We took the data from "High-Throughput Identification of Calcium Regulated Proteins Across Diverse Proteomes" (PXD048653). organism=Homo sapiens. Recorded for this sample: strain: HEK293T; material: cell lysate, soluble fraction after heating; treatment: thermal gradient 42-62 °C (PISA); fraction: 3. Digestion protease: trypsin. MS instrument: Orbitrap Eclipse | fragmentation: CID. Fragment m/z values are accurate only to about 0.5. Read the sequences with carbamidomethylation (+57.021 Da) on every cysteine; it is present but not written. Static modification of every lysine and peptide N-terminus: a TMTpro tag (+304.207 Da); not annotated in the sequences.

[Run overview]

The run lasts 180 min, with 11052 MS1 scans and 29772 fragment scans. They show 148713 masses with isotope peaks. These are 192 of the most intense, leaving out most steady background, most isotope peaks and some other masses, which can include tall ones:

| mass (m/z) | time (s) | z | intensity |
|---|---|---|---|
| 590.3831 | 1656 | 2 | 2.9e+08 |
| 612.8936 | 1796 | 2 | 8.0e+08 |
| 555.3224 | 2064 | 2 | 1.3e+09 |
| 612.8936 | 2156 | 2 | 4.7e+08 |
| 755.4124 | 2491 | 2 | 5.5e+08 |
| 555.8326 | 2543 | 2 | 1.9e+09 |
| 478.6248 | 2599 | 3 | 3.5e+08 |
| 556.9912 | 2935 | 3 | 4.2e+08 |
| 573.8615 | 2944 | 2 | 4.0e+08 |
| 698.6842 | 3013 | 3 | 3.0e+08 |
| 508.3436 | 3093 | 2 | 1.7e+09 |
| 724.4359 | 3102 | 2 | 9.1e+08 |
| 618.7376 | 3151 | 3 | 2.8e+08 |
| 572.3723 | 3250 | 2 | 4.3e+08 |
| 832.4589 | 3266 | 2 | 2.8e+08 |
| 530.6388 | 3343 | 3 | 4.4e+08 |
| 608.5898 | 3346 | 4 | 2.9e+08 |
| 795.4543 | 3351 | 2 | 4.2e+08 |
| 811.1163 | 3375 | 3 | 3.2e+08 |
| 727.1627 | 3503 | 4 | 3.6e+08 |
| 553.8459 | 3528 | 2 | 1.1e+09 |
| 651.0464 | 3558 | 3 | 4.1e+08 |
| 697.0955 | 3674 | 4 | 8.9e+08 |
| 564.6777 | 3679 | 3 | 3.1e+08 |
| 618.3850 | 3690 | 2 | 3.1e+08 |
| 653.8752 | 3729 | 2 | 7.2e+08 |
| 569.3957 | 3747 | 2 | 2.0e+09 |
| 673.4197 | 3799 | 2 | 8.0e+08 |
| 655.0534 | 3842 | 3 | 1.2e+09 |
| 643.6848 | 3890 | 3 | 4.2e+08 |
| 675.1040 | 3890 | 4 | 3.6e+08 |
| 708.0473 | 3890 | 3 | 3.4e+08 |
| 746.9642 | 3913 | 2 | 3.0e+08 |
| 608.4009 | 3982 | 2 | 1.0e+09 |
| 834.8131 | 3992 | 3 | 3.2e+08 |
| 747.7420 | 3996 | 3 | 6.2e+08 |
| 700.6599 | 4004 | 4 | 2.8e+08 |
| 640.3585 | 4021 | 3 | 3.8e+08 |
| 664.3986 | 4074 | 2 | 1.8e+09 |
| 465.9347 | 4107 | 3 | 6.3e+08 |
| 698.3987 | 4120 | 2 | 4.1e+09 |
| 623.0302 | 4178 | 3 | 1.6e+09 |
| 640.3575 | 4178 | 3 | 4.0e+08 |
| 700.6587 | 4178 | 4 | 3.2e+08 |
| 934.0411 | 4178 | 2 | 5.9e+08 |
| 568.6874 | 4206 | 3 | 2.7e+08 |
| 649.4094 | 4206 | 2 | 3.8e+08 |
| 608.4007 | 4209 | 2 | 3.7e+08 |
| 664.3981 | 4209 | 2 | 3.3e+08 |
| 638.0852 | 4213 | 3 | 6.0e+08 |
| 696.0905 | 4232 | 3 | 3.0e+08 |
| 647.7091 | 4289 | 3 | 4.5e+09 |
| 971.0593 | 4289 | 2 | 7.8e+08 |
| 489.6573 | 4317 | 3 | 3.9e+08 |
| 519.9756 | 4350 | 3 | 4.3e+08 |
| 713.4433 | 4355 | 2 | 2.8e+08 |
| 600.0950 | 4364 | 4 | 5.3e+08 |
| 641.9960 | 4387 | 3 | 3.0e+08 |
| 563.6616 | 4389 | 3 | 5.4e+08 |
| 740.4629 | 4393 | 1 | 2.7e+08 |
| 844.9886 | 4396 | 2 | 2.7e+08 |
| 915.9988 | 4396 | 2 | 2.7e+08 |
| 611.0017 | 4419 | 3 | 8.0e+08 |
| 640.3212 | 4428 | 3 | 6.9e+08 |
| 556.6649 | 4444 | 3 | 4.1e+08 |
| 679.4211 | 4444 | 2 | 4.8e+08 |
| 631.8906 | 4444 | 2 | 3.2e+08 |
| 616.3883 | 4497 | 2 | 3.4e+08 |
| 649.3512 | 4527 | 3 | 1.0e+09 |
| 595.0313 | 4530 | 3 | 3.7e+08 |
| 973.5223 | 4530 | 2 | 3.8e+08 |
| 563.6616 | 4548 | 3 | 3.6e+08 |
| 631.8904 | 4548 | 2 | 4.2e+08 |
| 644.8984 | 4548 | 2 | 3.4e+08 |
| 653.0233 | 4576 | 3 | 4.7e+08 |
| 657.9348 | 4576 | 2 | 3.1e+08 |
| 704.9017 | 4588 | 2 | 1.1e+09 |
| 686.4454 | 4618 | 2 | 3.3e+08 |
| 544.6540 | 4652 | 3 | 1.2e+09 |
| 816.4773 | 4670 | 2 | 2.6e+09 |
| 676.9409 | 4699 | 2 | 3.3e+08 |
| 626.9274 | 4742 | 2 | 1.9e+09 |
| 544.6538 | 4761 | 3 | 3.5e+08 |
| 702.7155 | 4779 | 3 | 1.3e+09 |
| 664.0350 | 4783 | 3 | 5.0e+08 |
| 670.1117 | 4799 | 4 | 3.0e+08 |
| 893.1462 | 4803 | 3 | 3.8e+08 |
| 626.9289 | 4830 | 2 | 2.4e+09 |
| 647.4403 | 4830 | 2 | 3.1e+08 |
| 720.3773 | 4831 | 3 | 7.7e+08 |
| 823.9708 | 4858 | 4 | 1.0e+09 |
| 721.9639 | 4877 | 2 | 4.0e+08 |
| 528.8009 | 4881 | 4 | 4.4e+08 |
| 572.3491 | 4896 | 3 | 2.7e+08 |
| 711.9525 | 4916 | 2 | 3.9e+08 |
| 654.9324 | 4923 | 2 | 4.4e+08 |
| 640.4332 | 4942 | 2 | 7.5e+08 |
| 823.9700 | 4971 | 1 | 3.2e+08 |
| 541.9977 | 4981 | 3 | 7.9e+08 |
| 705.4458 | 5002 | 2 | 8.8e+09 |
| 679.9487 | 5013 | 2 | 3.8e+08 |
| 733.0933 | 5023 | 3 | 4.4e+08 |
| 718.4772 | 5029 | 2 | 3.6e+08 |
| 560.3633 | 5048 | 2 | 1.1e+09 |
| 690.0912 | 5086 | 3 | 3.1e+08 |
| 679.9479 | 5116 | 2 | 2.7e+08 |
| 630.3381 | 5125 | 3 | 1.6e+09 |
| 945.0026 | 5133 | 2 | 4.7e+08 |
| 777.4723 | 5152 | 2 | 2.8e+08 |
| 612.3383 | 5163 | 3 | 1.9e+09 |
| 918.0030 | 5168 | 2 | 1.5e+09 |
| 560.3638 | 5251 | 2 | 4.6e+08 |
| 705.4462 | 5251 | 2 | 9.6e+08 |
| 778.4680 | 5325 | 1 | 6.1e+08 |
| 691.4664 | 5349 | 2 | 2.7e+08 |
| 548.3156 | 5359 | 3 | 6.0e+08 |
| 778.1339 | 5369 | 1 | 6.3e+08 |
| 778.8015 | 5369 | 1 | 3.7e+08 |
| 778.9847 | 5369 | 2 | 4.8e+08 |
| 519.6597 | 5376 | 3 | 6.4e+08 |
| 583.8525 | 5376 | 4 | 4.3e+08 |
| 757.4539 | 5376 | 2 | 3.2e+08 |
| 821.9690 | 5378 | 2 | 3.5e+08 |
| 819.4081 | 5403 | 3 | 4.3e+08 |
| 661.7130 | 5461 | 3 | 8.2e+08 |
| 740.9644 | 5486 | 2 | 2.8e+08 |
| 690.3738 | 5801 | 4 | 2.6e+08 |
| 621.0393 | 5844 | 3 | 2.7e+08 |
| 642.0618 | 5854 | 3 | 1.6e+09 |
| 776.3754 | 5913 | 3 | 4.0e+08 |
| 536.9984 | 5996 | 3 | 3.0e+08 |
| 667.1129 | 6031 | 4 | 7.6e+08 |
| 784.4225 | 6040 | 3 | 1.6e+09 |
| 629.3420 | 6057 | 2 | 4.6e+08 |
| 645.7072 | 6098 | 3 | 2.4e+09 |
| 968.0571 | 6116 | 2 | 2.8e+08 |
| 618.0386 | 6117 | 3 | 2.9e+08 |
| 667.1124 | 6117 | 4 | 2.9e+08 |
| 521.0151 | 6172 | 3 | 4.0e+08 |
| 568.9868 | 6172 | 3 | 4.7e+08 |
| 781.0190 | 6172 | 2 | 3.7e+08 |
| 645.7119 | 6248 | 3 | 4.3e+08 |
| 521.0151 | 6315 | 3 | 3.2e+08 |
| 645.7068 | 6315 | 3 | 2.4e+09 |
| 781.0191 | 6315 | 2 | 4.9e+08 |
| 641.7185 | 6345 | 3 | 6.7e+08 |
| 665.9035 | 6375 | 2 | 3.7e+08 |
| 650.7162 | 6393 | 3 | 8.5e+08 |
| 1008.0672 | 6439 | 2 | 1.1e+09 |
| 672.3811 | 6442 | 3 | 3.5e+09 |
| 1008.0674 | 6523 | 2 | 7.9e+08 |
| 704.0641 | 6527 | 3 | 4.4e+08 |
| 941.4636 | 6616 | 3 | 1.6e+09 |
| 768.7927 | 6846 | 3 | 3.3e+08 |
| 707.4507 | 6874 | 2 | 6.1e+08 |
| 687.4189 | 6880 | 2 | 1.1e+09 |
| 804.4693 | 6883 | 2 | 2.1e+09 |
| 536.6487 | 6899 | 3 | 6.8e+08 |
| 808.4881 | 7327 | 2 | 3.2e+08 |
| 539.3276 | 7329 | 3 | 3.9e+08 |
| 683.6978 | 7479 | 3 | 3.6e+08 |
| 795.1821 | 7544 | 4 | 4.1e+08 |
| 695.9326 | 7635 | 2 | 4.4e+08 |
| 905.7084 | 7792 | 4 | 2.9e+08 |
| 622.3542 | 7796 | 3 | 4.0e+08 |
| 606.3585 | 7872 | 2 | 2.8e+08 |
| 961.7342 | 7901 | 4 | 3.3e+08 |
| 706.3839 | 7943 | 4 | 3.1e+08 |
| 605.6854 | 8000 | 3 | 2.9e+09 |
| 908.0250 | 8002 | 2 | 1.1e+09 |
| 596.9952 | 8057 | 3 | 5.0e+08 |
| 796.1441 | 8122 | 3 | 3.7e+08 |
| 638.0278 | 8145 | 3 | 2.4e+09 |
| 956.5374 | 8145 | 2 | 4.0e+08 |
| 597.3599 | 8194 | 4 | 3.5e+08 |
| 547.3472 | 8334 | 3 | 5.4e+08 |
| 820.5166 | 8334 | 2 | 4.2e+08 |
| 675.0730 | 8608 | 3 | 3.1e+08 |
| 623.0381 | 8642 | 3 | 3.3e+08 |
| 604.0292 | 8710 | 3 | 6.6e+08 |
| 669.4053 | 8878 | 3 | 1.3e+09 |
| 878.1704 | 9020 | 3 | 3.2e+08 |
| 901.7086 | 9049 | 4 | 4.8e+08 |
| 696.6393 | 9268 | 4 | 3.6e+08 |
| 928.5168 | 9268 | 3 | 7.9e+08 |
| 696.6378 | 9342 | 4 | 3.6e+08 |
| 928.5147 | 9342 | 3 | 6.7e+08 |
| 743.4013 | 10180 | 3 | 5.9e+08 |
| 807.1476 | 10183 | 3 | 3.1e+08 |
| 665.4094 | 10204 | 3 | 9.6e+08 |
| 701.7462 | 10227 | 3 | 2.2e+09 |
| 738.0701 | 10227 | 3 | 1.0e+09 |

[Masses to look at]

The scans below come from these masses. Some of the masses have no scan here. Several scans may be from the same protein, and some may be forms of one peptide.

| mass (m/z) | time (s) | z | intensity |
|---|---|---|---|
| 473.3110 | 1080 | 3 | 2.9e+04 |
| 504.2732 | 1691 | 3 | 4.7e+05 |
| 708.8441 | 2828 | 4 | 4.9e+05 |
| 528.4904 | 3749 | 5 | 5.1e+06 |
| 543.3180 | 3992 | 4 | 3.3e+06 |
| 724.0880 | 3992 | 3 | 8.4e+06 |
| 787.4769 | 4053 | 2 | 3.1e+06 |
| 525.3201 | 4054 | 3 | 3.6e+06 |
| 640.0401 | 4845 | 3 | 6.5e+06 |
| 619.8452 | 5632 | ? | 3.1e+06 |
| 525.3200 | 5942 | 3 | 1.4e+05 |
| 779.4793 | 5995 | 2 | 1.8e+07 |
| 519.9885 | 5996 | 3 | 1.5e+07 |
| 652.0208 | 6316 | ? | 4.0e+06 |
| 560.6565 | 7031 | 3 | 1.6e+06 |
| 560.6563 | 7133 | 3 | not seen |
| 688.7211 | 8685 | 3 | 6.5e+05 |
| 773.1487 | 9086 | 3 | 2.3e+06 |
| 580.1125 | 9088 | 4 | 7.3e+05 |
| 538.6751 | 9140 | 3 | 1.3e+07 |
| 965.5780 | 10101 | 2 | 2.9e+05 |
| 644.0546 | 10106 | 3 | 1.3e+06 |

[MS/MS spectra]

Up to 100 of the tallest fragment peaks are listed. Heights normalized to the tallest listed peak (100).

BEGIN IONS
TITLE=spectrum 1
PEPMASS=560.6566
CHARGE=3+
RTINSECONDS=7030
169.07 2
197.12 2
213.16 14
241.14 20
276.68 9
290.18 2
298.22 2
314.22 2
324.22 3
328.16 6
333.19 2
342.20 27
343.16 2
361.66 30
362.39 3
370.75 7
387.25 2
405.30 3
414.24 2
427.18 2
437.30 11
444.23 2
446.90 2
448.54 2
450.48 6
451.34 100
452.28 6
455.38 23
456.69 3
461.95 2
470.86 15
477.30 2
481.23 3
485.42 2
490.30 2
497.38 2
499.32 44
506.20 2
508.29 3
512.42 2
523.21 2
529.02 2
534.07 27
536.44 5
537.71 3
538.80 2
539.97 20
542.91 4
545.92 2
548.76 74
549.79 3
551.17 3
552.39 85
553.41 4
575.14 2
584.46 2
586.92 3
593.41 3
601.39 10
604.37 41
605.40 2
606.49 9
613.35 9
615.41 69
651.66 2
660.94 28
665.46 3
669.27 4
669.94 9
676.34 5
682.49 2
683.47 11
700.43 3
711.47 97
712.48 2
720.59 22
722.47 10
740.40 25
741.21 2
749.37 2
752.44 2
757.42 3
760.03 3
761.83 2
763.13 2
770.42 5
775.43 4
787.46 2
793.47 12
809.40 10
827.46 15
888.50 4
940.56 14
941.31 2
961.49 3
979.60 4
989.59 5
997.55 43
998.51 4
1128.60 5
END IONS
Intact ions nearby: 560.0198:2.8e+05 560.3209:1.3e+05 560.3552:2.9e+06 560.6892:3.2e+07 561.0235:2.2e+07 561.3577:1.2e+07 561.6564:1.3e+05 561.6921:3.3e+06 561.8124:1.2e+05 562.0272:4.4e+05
Top candidate: LAGHQETSTK (prob. 85%)
Source protein: DNA polymerase zeta catalytic subunit (REV3L, O60673)
Annotated peaks:
276.68 y2^2+
342.20 b4^2+
370.75 y4^2+
451.34 y1
452.28 y1 isotope
470.86 b6^2+
499.32 y6^2+
552.39 y2
553.41 y2 isotope
606.49 b9-H2O^2+
615.41 b9^2+
665.46 b4-H2O
683.47 b4
722.47 y4-H2O
740.40 y4
741.21 y4 isotope
793.47 b5-H2O
940.56 b6
979.60 y6-H2O
997.55 y6
998.51 y6 isotope
1128.60 b8

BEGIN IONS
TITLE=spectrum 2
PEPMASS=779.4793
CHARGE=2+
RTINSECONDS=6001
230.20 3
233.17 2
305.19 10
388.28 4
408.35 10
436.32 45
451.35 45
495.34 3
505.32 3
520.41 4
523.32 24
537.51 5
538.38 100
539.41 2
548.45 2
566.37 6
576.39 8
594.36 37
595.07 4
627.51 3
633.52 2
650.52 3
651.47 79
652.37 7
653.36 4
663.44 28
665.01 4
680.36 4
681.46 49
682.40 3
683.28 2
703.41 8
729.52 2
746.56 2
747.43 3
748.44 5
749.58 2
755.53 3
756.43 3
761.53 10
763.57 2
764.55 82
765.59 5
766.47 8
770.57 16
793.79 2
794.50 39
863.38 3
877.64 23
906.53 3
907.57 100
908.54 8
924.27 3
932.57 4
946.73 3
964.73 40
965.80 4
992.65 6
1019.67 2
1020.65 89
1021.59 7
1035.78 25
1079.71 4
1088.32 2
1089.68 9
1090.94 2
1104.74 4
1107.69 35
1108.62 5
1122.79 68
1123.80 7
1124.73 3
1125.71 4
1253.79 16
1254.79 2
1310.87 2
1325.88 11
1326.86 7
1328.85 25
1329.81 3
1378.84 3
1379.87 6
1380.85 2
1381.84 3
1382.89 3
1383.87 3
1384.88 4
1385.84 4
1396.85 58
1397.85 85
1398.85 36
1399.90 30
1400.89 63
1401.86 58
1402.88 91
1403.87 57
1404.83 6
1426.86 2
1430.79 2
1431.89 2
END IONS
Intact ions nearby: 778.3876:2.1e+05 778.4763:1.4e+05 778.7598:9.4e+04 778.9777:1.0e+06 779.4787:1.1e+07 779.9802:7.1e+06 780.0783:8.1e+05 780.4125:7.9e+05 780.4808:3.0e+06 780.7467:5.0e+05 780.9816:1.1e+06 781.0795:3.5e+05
Top candidate: MSASILLSK (prob. 99%)
Source protein: Protein unc-45 homolog A (UNC45A, Q9H3U1)
Annotated peaks:
408.35 a1
436.32 b1
451.35 y1
495.34 a2
505.32 b2-H2O
520.41 y2-H2O
523.32 b2
538.38 y2
539.41 y2 isotope
566.37 a3
576.39 b3-H2O
594.36 b3
633.52 y3-H2O
651.47 y3
652.37 y3 isotope
663.44 b4-H2O
681.46 b4
682.40 b4 isotope
746.56 y4-H2O
764.55 y4
765.59 y4 isotope
766.47 a5
770.57 parent-H2O^2+
794.50 b5
877.64 y5
907.57 b6
908.54 b6 isotope
946.73 y6-H2O
964.73 y6
965.80 y6 isotope
992.65 a7
1020.65 b7
1021.59 b7 isotope
1035.78 y7
1079.71 a8
1089.68 b8-H2O
1104.74 y8-H2O
1107.69 b8
1108.62 b8 isotope
1122.79 y8
1123.80 y8 isotope

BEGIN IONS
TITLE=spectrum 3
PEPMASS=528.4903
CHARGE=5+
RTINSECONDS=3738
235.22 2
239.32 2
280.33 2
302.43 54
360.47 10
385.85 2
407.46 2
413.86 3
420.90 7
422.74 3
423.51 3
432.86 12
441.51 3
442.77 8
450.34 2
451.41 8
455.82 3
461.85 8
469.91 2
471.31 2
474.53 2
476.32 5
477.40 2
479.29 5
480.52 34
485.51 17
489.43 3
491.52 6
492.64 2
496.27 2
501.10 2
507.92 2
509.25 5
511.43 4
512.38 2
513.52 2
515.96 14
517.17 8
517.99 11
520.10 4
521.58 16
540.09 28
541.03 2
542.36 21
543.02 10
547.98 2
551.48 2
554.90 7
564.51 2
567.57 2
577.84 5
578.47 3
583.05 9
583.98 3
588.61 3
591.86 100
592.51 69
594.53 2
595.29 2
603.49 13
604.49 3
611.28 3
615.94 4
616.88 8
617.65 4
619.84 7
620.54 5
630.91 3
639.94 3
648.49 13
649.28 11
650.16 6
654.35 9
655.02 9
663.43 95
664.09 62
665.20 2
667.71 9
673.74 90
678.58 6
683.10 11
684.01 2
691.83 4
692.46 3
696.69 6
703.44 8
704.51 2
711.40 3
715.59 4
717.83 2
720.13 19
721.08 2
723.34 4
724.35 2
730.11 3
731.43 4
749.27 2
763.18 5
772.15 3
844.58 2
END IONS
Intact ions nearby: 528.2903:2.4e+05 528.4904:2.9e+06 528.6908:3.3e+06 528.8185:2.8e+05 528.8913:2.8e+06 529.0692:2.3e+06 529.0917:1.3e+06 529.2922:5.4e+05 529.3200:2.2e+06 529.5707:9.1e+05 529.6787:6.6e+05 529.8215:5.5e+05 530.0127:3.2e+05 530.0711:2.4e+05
Top candidate: unknown

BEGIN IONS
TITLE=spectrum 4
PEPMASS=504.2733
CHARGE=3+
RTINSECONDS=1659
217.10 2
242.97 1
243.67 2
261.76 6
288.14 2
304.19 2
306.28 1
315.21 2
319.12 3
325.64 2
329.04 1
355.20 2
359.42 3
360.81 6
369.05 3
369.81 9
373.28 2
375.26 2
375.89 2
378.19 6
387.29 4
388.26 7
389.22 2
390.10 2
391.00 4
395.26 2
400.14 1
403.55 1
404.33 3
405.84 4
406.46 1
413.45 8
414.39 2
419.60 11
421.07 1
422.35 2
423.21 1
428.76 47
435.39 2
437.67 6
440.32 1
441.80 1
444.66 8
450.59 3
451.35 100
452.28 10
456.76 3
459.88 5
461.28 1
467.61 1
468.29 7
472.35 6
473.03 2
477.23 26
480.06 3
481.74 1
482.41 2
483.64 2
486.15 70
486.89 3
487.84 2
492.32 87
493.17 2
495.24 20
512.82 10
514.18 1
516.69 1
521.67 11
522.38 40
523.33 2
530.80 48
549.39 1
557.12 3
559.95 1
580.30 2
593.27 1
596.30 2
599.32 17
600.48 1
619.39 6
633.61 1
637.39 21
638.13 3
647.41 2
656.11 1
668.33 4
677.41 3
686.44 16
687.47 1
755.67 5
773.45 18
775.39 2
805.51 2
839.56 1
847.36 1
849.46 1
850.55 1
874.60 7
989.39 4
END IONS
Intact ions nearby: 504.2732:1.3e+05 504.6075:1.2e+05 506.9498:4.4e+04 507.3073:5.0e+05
Top candidate: YMSSTDAK (prob. 99%)
Source protein: Protein unc-45 homolog A (UNC45A, Q9H3U1)
Annotated peaks:
369.81 y4^2+
387.29 b4^2+
413.45 y5^2+
428.76 b5-H2O^2+
451.35 y1
452.28 y1 isotope
456.76 y6^2+
468.29 b1
486.15 b6-H2O^2+
495.24 b6^2+
522.38 y2
523.33 y2 isotope
530.80 b7^2+
599.32 b2
600.48 b2 isotope
619.39 y3-H2O
637.39 y3
668.33 b3-H2O
686.44 b3
687.47 b3 isotope
773.45 b4
874.60 b5
989.39 b6

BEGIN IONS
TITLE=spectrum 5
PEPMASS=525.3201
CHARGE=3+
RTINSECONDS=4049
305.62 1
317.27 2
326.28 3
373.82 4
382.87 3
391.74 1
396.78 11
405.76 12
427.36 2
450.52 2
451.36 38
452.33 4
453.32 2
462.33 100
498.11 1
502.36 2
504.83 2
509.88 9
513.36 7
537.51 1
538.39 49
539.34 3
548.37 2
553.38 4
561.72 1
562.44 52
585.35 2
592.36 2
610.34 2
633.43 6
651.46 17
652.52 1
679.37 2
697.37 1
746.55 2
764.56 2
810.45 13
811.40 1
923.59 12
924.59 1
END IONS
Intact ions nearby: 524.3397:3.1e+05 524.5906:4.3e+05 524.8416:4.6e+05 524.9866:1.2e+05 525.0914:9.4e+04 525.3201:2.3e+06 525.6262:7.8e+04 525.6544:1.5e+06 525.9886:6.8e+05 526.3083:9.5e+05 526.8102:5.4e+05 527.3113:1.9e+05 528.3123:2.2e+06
Compared with scan 2, this peptide measures about 15.99 Da heavier. The peaks in common include that scan's y1, y2, y3 and y4. Shifted by that mass: scan 2's b1 to 452.33, b2 to 539.34, b3 to 610.34, b4 to 697.37, b5 to 810.45.
Top candidate: M[Oxidation]SASILLSK (prob. 99%)
Source protein: Protein unc-45 homolog A (UNC45A, Q9H3U1)
Annotated peaks:
326.28 y3^2+
373.82 y4-H2O^2+
382.87 y4^2+
396.78 b5-H2O^2+
405.76 b5^2+
451.36 y1
452.33 b1
453.32 b1 isotope
462.33 b6^2+
538.39 y2
539.34 b2
610.34 b3
633.43 y3-H2O
651.46 y3
652.52 y3 isotope
697.37 b4
764.56 y4
810.45 b5
811.40 b5 isotope
923.59 b6
924.59 b6 isotope

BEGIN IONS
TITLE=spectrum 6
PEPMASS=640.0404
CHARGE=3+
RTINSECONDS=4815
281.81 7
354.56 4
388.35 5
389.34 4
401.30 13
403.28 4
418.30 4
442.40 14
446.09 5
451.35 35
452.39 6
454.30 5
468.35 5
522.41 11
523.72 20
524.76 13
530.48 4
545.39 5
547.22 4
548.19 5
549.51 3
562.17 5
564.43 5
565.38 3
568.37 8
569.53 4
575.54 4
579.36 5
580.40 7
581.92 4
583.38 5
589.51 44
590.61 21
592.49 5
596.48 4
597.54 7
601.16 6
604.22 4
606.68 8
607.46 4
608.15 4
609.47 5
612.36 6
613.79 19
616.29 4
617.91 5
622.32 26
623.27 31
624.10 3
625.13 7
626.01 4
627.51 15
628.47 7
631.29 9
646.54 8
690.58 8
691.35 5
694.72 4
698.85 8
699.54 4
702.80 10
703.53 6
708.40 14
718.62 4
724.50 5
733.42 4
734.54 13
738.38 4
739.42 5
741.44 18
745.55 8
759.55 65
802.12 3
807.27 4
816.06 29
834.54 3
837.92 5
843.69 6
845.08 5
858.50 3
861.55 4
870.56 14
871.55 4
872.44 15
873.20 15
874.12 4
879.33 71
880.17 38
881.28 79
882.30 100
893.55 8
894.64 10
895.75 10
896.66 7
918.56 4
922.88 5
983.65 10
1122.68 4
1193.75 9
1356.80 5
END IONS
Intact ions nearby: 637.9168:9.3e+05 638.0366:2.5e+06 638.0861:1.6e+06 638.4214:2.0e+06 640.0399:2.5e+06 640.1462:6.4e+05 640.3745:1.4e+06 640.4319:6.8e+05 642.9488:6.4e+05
Top candidate: TRYPILENPEILR (prob. 99%)
Source protein: Cyclin-H (CCNH, P51946)
Annotated peaks:
401.30 y3
530.48 y4
545.39 b2-NH3
589.51 b7^2+
597.54 y10^2+
627.51 y5
628.47 y5 isotope
646.54 b8^2+
708.40 b3-NH3
741.44 y6
759.55 b10^2+
816.06 b11^2+
870.56 y7
871.55 y7 isotope
872.44 b12^2+
983.65 y8
1193.75 y10
1356.80 y11

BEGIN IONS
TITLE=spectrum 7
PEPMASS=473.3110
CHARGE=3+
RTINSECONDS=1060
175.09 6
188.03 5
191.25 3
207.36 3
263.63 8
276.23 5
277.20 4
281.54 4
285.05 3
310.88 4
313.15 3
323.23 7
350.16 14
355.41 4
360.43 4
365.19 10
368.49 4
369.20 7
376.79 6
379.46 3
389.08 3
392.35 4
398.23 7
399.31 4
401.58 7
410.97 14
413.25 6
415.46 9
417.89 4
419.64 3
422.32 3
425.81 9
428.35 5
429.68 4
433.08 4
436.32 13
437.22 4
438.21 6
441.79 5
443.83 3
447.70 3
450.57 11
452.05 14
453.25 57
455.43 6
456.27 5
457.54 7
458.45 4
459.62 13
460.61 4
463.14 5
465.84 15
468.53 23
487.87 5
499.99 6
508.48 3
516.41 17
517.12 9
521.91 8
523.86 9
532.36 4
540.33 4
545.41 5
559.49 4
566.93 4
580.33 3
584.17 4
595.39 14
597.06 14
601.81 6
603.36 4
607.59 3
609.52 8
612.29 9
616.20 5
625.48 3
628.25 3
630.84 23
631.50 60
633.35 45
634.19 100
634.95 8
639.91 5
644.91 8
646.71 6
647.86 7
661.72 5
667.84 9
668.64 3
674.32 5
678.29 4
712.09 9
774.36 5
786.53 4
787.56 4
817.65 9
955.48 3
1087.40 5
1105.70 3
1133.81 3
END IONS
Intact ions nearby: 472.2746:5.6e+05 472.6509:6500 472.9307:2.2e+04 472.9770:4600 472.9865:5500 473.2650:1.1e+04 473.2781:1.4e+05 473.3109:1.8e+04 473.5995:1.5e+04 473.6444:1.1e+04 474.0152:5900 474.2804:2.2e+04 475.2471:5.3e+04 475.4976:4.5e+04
Top candidate: unassigned

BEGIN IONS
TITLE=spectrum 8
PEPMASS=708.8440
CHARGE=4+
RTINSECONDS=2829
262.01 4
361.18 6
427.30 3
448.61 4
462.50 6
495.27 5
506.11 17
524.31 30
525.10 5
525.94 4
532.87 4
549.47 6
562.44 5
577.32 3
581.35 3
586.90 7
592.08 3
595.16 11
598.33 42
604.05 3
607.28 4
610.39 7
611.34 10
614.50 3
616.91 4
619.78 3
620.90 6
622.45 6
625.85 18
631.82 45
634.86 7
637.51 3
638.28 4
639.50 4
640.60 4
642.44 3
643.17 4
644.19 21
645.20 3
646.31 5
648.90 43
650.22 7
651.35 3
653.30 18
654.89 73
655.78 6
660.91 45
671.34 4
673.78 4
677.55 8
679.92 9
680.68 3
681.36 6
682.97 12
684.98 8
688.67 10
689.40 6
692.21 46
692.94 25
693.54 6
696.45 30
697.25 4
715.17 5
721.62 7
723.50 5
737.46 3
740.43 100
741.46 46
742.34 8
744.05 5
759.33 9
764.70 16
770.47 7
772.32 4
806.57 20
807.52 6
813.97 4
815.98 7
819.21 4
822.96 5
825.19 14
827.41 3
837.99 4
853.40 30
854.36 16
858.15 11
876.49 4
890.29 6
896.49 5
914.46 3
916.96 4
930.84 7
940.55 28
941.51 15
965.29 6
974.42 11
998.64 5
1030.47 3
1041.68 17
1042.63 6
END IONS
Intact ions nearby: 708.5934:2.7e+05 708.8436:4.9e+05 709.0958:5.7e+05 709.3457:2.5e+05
Top candidate: no confident match

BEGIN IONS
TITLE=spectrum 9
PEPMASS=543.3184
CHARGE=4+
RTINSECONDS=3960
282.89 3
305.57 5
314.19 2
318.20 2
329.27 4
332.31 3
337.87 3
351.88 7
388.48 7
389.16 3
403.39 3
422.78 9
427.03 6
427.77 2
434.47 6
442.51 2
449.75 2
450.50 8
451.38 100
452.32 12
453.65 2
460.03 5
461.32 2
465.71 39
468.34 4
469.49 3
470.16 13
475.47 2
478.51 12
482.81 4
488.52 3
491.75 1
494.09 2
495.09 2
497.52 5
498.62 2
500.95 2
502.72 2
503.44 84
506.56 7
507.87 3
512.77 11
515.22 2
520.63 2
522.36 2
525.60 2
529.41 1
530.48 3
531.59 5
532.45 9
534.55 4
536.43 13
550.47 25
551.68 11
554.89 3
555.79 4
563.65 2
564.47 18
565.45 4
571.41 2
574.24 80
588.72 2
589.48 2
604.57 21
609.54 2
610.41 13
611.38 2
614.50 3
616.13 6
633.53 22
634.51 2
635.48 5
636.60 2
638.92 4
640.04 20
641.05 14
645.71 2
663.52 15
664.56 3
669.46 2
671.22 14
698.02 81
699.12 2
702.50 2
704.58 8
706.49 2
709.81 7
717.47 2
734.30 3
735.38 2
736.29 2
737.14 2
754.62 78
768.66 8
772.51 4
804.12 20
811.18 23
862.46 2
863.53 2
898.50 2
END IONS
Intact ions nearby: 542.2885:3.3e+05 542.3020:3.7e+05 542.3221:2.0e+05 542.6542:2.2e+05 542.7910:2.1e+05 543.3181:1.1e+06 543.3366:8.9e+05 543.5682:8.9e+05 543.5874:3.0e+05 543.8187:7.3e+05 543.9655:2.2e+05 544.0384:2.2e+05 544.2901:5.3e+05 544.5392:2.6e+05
Top candidate: HPAPPPSNYEILVK (prob. 99%)
Source protein: Exosome complex exonuclease RRP44 (DIS3, Q9Y2L1)
Annotated peaks:
451.38 y1
452.32 y1 isotope
532.45 y2-H2O
550.47 y2
610.41 b3
611.38 b3 isotope
633.53 b9^2+
663.52 y3
664.56 y3 isotope
698.02 b10^2+
754.62 b11^2+
811.18 b12^2+

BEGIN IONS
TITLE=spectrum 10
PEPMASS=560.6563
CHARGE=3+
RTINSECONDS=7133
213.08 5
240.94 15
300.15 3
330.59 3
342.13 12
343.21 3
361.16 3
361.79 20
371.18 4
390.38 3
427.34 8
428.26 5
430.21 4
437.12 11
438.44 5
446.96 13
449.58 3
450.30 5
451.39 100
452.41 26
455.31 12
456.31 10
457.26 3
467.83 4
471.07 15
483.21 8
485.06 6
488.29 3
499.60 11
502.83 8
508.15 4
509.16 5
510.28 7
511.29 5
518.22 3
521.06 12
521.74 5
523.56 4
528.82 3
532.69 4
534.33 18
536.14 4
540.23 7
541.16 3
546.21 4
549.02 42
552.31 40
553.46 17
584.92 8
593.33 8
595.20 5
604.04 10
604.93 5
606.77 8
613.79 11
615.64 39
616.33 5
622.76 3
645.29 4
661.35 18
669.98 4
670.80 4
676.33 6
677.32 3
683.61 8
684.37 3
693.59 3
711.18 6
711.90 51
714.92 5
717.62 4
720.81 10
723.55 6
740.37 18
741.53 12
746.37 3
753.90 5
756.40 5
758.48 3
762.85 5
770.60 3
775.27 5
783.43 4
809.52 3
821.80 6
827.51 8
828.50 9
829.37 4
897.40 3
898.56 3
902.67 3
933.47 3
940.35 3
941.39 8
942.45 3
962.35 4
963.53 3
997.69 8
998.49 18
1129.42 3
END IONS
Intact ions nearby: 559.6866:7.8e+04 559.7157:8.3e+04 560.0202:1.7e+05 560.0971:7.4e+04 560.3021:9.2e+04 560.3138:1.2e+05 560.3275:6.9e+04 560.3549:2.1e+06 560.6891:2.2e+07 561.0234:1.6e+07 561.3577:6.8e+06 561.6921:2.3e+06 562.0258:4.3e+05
Same precursor as scan 1, but 2 min later. Recurring here: that scan's b6, b6^2+, b9^2+, y1, y2, y4, y6 and y6^2+.
Top candidate: LAGHQETSTK (prob. 85%)
Source protein: DNA polymerase zeta catalytic subunit (REV3L, O60673)
Annotated peaks:
342.13 b4^2+
451.39 y1
452.41 y1 isotope
471.07 b6^2+
499.60 y6^2+
521.06 b7^2+
534.33 y2-H2O
546.21 b3
552.31 y2
553.46 y2 isotope
606.77 b9-NH3^2+ or b9-H2O^2+
615.64 b9^2+
683.61 b4
740.37 y4
940.35 b6
997.69 y6

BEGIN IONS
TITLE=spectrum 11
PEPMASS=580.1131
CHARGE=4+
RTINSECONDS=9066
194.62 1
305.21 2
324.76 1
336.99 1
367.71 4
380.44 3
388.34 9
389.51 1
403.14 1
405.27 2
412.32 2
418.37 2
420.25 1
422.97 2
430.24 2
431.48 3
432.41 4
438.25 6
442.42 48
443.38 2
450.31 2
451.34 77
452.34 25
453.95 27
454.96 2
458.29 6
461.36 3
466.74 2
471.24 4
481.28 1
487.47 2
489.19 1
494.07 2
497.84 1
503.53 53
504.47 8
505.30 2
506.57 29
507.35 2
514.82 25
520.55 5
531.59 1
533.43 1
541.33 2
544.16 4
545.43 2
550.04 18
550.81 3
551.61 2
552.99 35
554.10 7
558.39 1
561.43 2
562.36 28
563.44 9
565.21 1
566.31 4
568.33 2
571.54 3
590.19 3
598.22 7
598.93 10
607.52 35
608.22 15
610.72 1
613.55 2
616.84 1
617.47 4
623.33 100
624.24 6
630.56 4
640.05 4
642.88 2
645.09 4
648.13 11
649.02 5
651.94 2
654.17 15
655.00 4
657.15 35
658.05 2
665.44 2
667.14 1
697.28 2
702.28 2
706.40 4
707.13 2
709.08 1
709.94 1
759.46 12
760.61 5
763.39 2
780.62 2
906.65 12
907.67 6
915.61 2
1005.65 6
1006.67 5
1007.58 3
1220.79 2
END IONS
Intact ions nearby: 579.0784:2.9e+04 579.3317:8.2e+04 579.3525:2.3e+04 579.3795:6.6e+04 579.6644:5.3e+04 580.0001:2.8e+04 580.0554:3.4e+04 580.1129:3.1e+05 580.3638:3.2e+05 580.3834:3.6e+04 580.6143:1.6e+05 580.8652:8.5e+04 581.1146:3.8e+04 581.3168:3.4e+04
Top candidate: ILVEFVVDSQKK (prob. 99%)
Source protein: Outer kinetochore KNL1 complex subunit ZWINT (ZWINT, O95229)
Annotated peaks:
442.42 y2^2+
451.34 y1
452.34 y1 isotope
453.95 b5^2+
503.53 b6^2+ or a2
506.57 y3^2+
550.04 y4^2+
552.99 b7^2+
607.52 y5^2+
630.56 b3
648.13 y6-H2O^2+
654.17 b9^2+
657.15 y6^2+
706.40 y7^2+
759.46 b4
760.61 b4 isotope
906.65 b5
907.67 b5 isotope
1005.65 b6
1006.67 b6 isotope

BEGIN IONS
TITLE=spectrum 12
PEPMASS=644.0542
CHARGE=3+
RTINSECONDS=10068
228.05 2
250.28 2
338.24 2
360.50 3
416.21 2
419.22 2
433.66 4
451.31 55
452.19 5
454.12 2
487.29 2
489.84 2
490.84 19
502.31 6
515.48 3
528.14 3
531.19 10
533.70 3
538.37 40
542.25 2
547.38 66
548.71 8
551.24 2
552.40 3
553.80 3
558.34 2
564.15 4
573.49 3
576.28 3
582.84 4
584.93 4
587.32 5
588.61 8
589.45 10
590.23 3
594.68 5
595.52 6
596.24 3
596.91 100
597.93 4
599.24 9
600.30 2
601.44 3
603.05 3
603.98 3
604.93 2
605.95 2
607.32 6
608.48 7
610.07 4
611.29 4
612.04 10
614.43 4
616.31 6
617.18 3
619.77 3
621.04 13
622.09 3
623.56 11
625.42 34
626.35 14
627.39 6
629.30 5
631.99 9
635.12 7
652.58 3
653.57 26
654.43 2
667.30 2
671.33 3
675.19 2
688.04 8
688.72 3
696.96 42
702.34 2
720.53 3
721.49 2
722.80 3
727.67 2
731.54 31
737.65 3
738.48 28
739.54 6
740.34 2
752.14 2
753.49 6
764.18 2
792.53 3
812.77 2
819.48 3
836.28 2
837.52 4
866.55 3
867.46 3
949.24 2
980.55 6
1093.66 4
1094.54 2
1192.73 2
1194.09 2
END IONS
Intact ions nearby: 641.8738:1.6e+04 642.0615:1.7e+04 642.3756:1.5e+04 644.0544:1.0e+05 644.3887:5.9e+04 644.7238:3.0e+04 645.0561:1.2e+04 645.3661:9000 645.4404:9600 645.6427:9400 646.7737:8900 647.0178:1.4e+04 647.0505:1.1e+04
Top candidate: YGEVLNLVLSSK (prob. 99%)
Source protein: DnaJ homolog subfamily C member 17 (DNAJC17, Q9NVM6)
Annotated peaks:
451.31 y1
452.19 y1 isotope
490.84 b6^2+
538.37 y2
547.38 b7^2+
589.45 y8^2+
596.91 b8^2+
625.42 y3
653.57 b9^2+
688.04 b10-H2O^2+
696.96 b10^2+
731.54 b11-H2O^2+
738.48 y4
739.54 y4 isotope
753.49 b4
837.52 y5
866.55 b5
980.55 b6
1093.66 b7
1094.54 b7 isotope
1192.73 b8

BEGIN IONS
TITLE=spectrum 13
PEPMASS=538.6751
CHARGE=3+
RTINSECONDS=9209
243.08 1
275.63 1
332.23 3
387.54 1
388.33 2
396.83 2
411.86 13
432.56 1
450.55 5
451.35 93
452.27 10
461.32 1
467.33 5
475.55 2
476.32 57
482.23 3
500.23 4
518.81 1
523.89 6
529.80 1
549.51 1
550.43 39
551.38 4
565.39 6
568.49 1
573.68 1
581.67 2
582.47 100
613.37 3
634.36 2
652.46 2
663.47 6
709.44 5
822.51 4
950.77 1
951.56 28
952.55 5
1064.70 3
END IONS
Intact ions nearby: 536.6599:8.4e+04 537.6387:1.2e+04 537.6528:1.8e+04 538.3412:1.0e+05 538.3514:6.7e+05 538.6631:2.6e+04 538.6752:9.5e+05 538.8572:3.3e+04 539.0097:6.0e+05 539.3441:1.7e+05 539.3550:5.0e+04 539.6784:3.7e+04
Top candidate: FLSGLELVK (prob. 99%)
Source protein: EKC/KEOPS complex subunit TP53RK (TP53RK, Q96S44)
Annotated peaks:
332.23 y3^2+
396.83 y4^2+
411.86 b5^2+
451.35 y1
467.33 b6-H2O^2+
476.32 b6^2+
523.89 b7-H2O^2+
550.43 y2
551.38 y2 isotope
565.39 b2
652.46 b3
663.47 y3
709.44 b4
822.51 b5
951.56 b6
952.55 b6 isotope
1064.70 b7

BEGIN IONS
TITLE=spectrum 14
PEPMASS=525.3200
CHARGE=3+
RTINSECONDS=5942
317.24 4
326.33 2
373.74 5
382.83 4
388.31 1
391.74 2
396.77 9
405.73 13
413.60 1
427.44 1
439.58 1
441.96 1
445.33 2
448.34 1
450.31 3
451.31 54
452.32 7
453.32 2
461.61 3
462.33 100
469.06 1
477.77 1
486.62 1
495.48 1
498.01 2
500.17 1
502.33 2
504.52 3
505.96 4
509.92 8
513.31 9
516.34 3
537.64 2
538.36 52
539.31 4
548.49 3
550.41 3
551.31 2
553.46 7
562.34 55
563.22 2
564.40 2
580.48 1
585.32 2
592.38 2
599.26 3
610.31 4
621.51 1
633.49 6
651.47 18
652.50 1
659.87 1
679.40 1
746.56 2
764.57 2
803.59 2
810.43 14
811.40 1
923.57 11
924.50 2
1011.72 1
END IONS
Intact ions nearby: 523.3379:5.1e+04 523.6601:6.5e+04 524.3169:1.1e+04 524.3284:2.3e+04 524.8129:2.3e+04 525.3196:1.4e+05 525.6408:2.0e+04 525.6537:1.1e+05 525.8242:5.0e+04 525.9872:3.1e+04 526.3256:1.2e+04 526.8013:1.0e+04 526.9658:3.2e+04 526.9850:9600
Same precursor as scan 5, but 32 min later. Recurring here: that scan's b5^2+, b6, b6^2+, y1, y2, y3, y4 and y4^2+.
Top candidate: M[Oxidation]SASILLSK (prob. 99%)
Source protein: Protein unc-45 homolog A (UNC45A, Q9H3U1)
Annotated peaks:
373.74 y4-H2O^2+
382.83 y4^2+
396.77 b5-H2O^2+
405.73 b5^2+
451.31 y1
452.32 b1
462.33 b6^2+
509.92 b7-H2O^2+ or y7-NH3^2+
538.36 y2
539.31 b2
562.34 b8^2+ or y8^2+
592.38 b3-H2O
610.31 b3
633.49 y3-H2O
651.47 y3
652.50 y3 isotope
764.57 y4
810.43 b5
811.40 b5 isotope
923.57 b6
924.50 b6 isotope

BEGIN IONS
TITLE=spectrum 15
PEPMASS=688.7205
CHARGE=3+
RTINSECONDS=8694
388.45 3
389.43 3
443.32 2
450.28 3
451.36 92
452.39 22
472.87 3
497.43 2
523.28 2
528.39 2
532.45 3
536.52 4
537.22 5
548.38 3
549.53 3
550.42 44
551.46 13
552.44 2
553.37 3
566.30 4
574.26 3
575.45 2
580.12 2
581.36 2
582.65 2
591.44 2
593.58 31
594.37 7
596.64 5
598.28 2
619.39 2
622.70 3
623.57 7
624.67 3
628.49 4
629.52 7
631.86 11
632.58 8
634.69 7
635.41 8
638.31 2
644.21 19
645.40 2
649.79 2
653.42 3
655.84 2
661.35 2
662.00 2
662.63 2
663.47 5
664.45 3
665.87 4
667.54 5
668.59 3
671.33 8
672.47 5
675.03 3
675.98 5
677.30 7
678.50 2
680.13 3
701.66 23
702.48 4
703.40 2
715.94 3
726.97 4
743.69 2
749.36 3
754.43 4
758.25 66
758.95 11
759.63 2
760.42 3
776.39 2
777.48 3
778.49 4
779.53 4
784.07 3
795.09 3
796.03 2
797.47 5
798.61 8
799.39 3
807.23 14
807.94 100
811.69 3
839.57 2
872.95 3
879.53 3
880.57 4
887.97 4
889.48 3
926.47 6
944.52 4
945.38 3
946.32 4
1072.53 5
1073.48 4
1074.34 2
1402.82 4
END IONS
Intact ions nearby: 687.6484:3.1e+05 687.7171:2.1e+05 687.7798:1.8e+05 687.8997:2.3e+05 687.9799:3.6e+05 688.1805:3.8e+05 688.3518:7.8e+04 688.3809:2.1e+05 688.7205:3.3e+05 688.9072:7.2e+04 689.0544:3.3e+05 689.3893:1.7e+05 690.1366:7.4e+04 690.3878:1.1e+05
Top candidate: EAEYFQLTDLVK (prob. 99%)
Source protein: BTB/POZ domain-containing protein KCTD8 (KCTD8, Q6ZWB6)
Annotated peaks:
451.36 y1
452.39 y1 isotope
532.45 y2-H2O
550.42 y2
551.46 y2 isotope
593.58 b7^2+
644.21 b8^2+
663.47 y3
701.66 b9^2+
715.94 y9^2+
758.25 b10^2+
778.49 y4
797.47 b4
807.23 y11-H2O^2+ or b11^2+
879.53 y5
926.47 b5-H2O
944.52 b5
1072.53 b6

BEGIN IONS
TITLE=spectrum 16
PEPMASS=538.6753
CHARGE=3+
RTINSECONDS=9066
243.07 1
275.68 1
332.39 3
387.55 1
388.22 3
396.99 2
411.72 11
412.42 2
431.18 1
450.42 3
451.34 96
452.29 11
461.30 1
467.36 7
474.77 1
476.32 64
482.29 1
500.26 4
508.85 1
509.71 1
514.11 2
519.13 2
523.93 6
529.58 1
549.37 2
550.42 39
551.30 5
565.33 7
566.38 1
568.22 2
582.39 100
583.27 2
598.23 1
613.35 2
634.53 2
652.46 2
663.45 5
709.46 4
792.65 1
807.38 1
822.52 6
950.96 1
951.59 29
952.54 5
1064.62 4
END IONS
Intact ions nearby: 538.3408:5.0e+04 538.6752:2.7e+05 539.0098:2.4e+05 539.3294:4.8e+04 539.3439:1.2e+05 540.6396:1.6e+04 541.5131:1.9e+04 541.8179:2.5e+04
Same precursor as scan 13, but 2 min earlier. The peaks in common include that scan's b6, b6^2+, b7, y1, y2, y3, y3^2+ and y4^2+.
Top candidate: FLSGLELVK (prob. 99%)
Source protein: EKC/KEOPS complex subunit TP53RK (TP53RK, Q96S44)
Annotated peaks:
332.39 y3^2+
396.99 y4^2+
411.72 b5^2+
451.34 y1
467.36 b6-H2O^2+
476.32 b6^2+
523.93 b7-H2O^2+
550.42 y2
551.30 y2 isotope
565.33 b2
566.38 b2 isotope
663.45 y3
709.46 b4
822.52 b5
951.59 b6
952.54 b6 isotope
1064.62 b7

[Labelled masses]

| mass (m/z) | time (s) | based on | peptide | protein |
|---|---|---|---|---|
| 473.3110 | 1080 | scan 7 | unknown | - |
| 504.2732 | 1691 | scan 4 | YMSSTDAK | UNC45A |
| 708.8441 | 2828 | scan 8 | unknown | - |
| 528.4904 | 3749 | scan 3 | unknown | - |
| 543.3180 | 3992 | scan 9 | HPAPPPSNYEILVK | DIS3 |
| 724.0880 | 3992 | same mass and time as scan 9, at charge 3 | HPAPPPSNYEILVK | DIS3 |
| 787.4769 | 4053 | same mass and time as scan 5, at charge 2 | M[Oxidation]SASILLSK | UNC45A |
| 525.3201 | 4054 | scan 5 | M[Oxidation]SASILLSK | UNC45A |
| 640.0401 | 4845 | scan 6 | TRYPILENPEILR | CCNH |
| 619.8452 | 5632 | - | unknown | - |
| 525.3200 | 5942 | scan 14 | M[Oxidation]SASILLSK | UNC45A |
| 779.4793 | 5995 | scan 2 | MSASILLSK | UNC45A |
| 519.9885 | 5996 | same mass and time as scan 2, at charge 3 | MSASILLSK | UNC45A |
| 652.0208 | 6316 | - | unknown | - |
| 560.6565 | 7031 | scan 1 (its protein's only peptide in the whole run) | LAGHQETSTK | REV3L (rests on one peptide) |
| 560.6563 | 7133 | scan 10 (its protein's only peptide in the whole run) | LAGHQETSTK | REV3L (rests on one peptide) |
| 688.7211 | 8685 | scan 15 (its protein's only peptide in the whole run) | EAEYFQLTDLVK | KCTD8 (rests on one peptide) |
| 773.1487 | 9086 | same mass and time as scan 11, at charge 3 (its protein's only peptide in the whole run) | ILVEFVVDSQKK | ZWINT (rests on one peptide) |
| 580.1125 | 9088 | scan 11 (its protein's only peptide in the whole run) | ILVEFVVDSQKK | ZWINT (rests on one peptide) |
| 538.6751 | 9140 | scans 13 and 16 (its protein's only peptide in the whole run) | FLSGLELVK | TP53RK (rests on one peptide) |
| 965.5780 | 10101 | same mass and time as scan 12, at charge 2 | YGEVLNLVLSSK | DNAJC17 |
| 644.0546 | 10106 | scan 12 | YGEVLNLVLSSK | DNAJC17 |

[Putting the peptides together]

- Scans 2, 4, 5 and 14: 2 peptides of Protein unc-45 homolog A (UNC45A, Q9H3U1). These scans cover residues 145-152 and 369-377 of its 944 residues.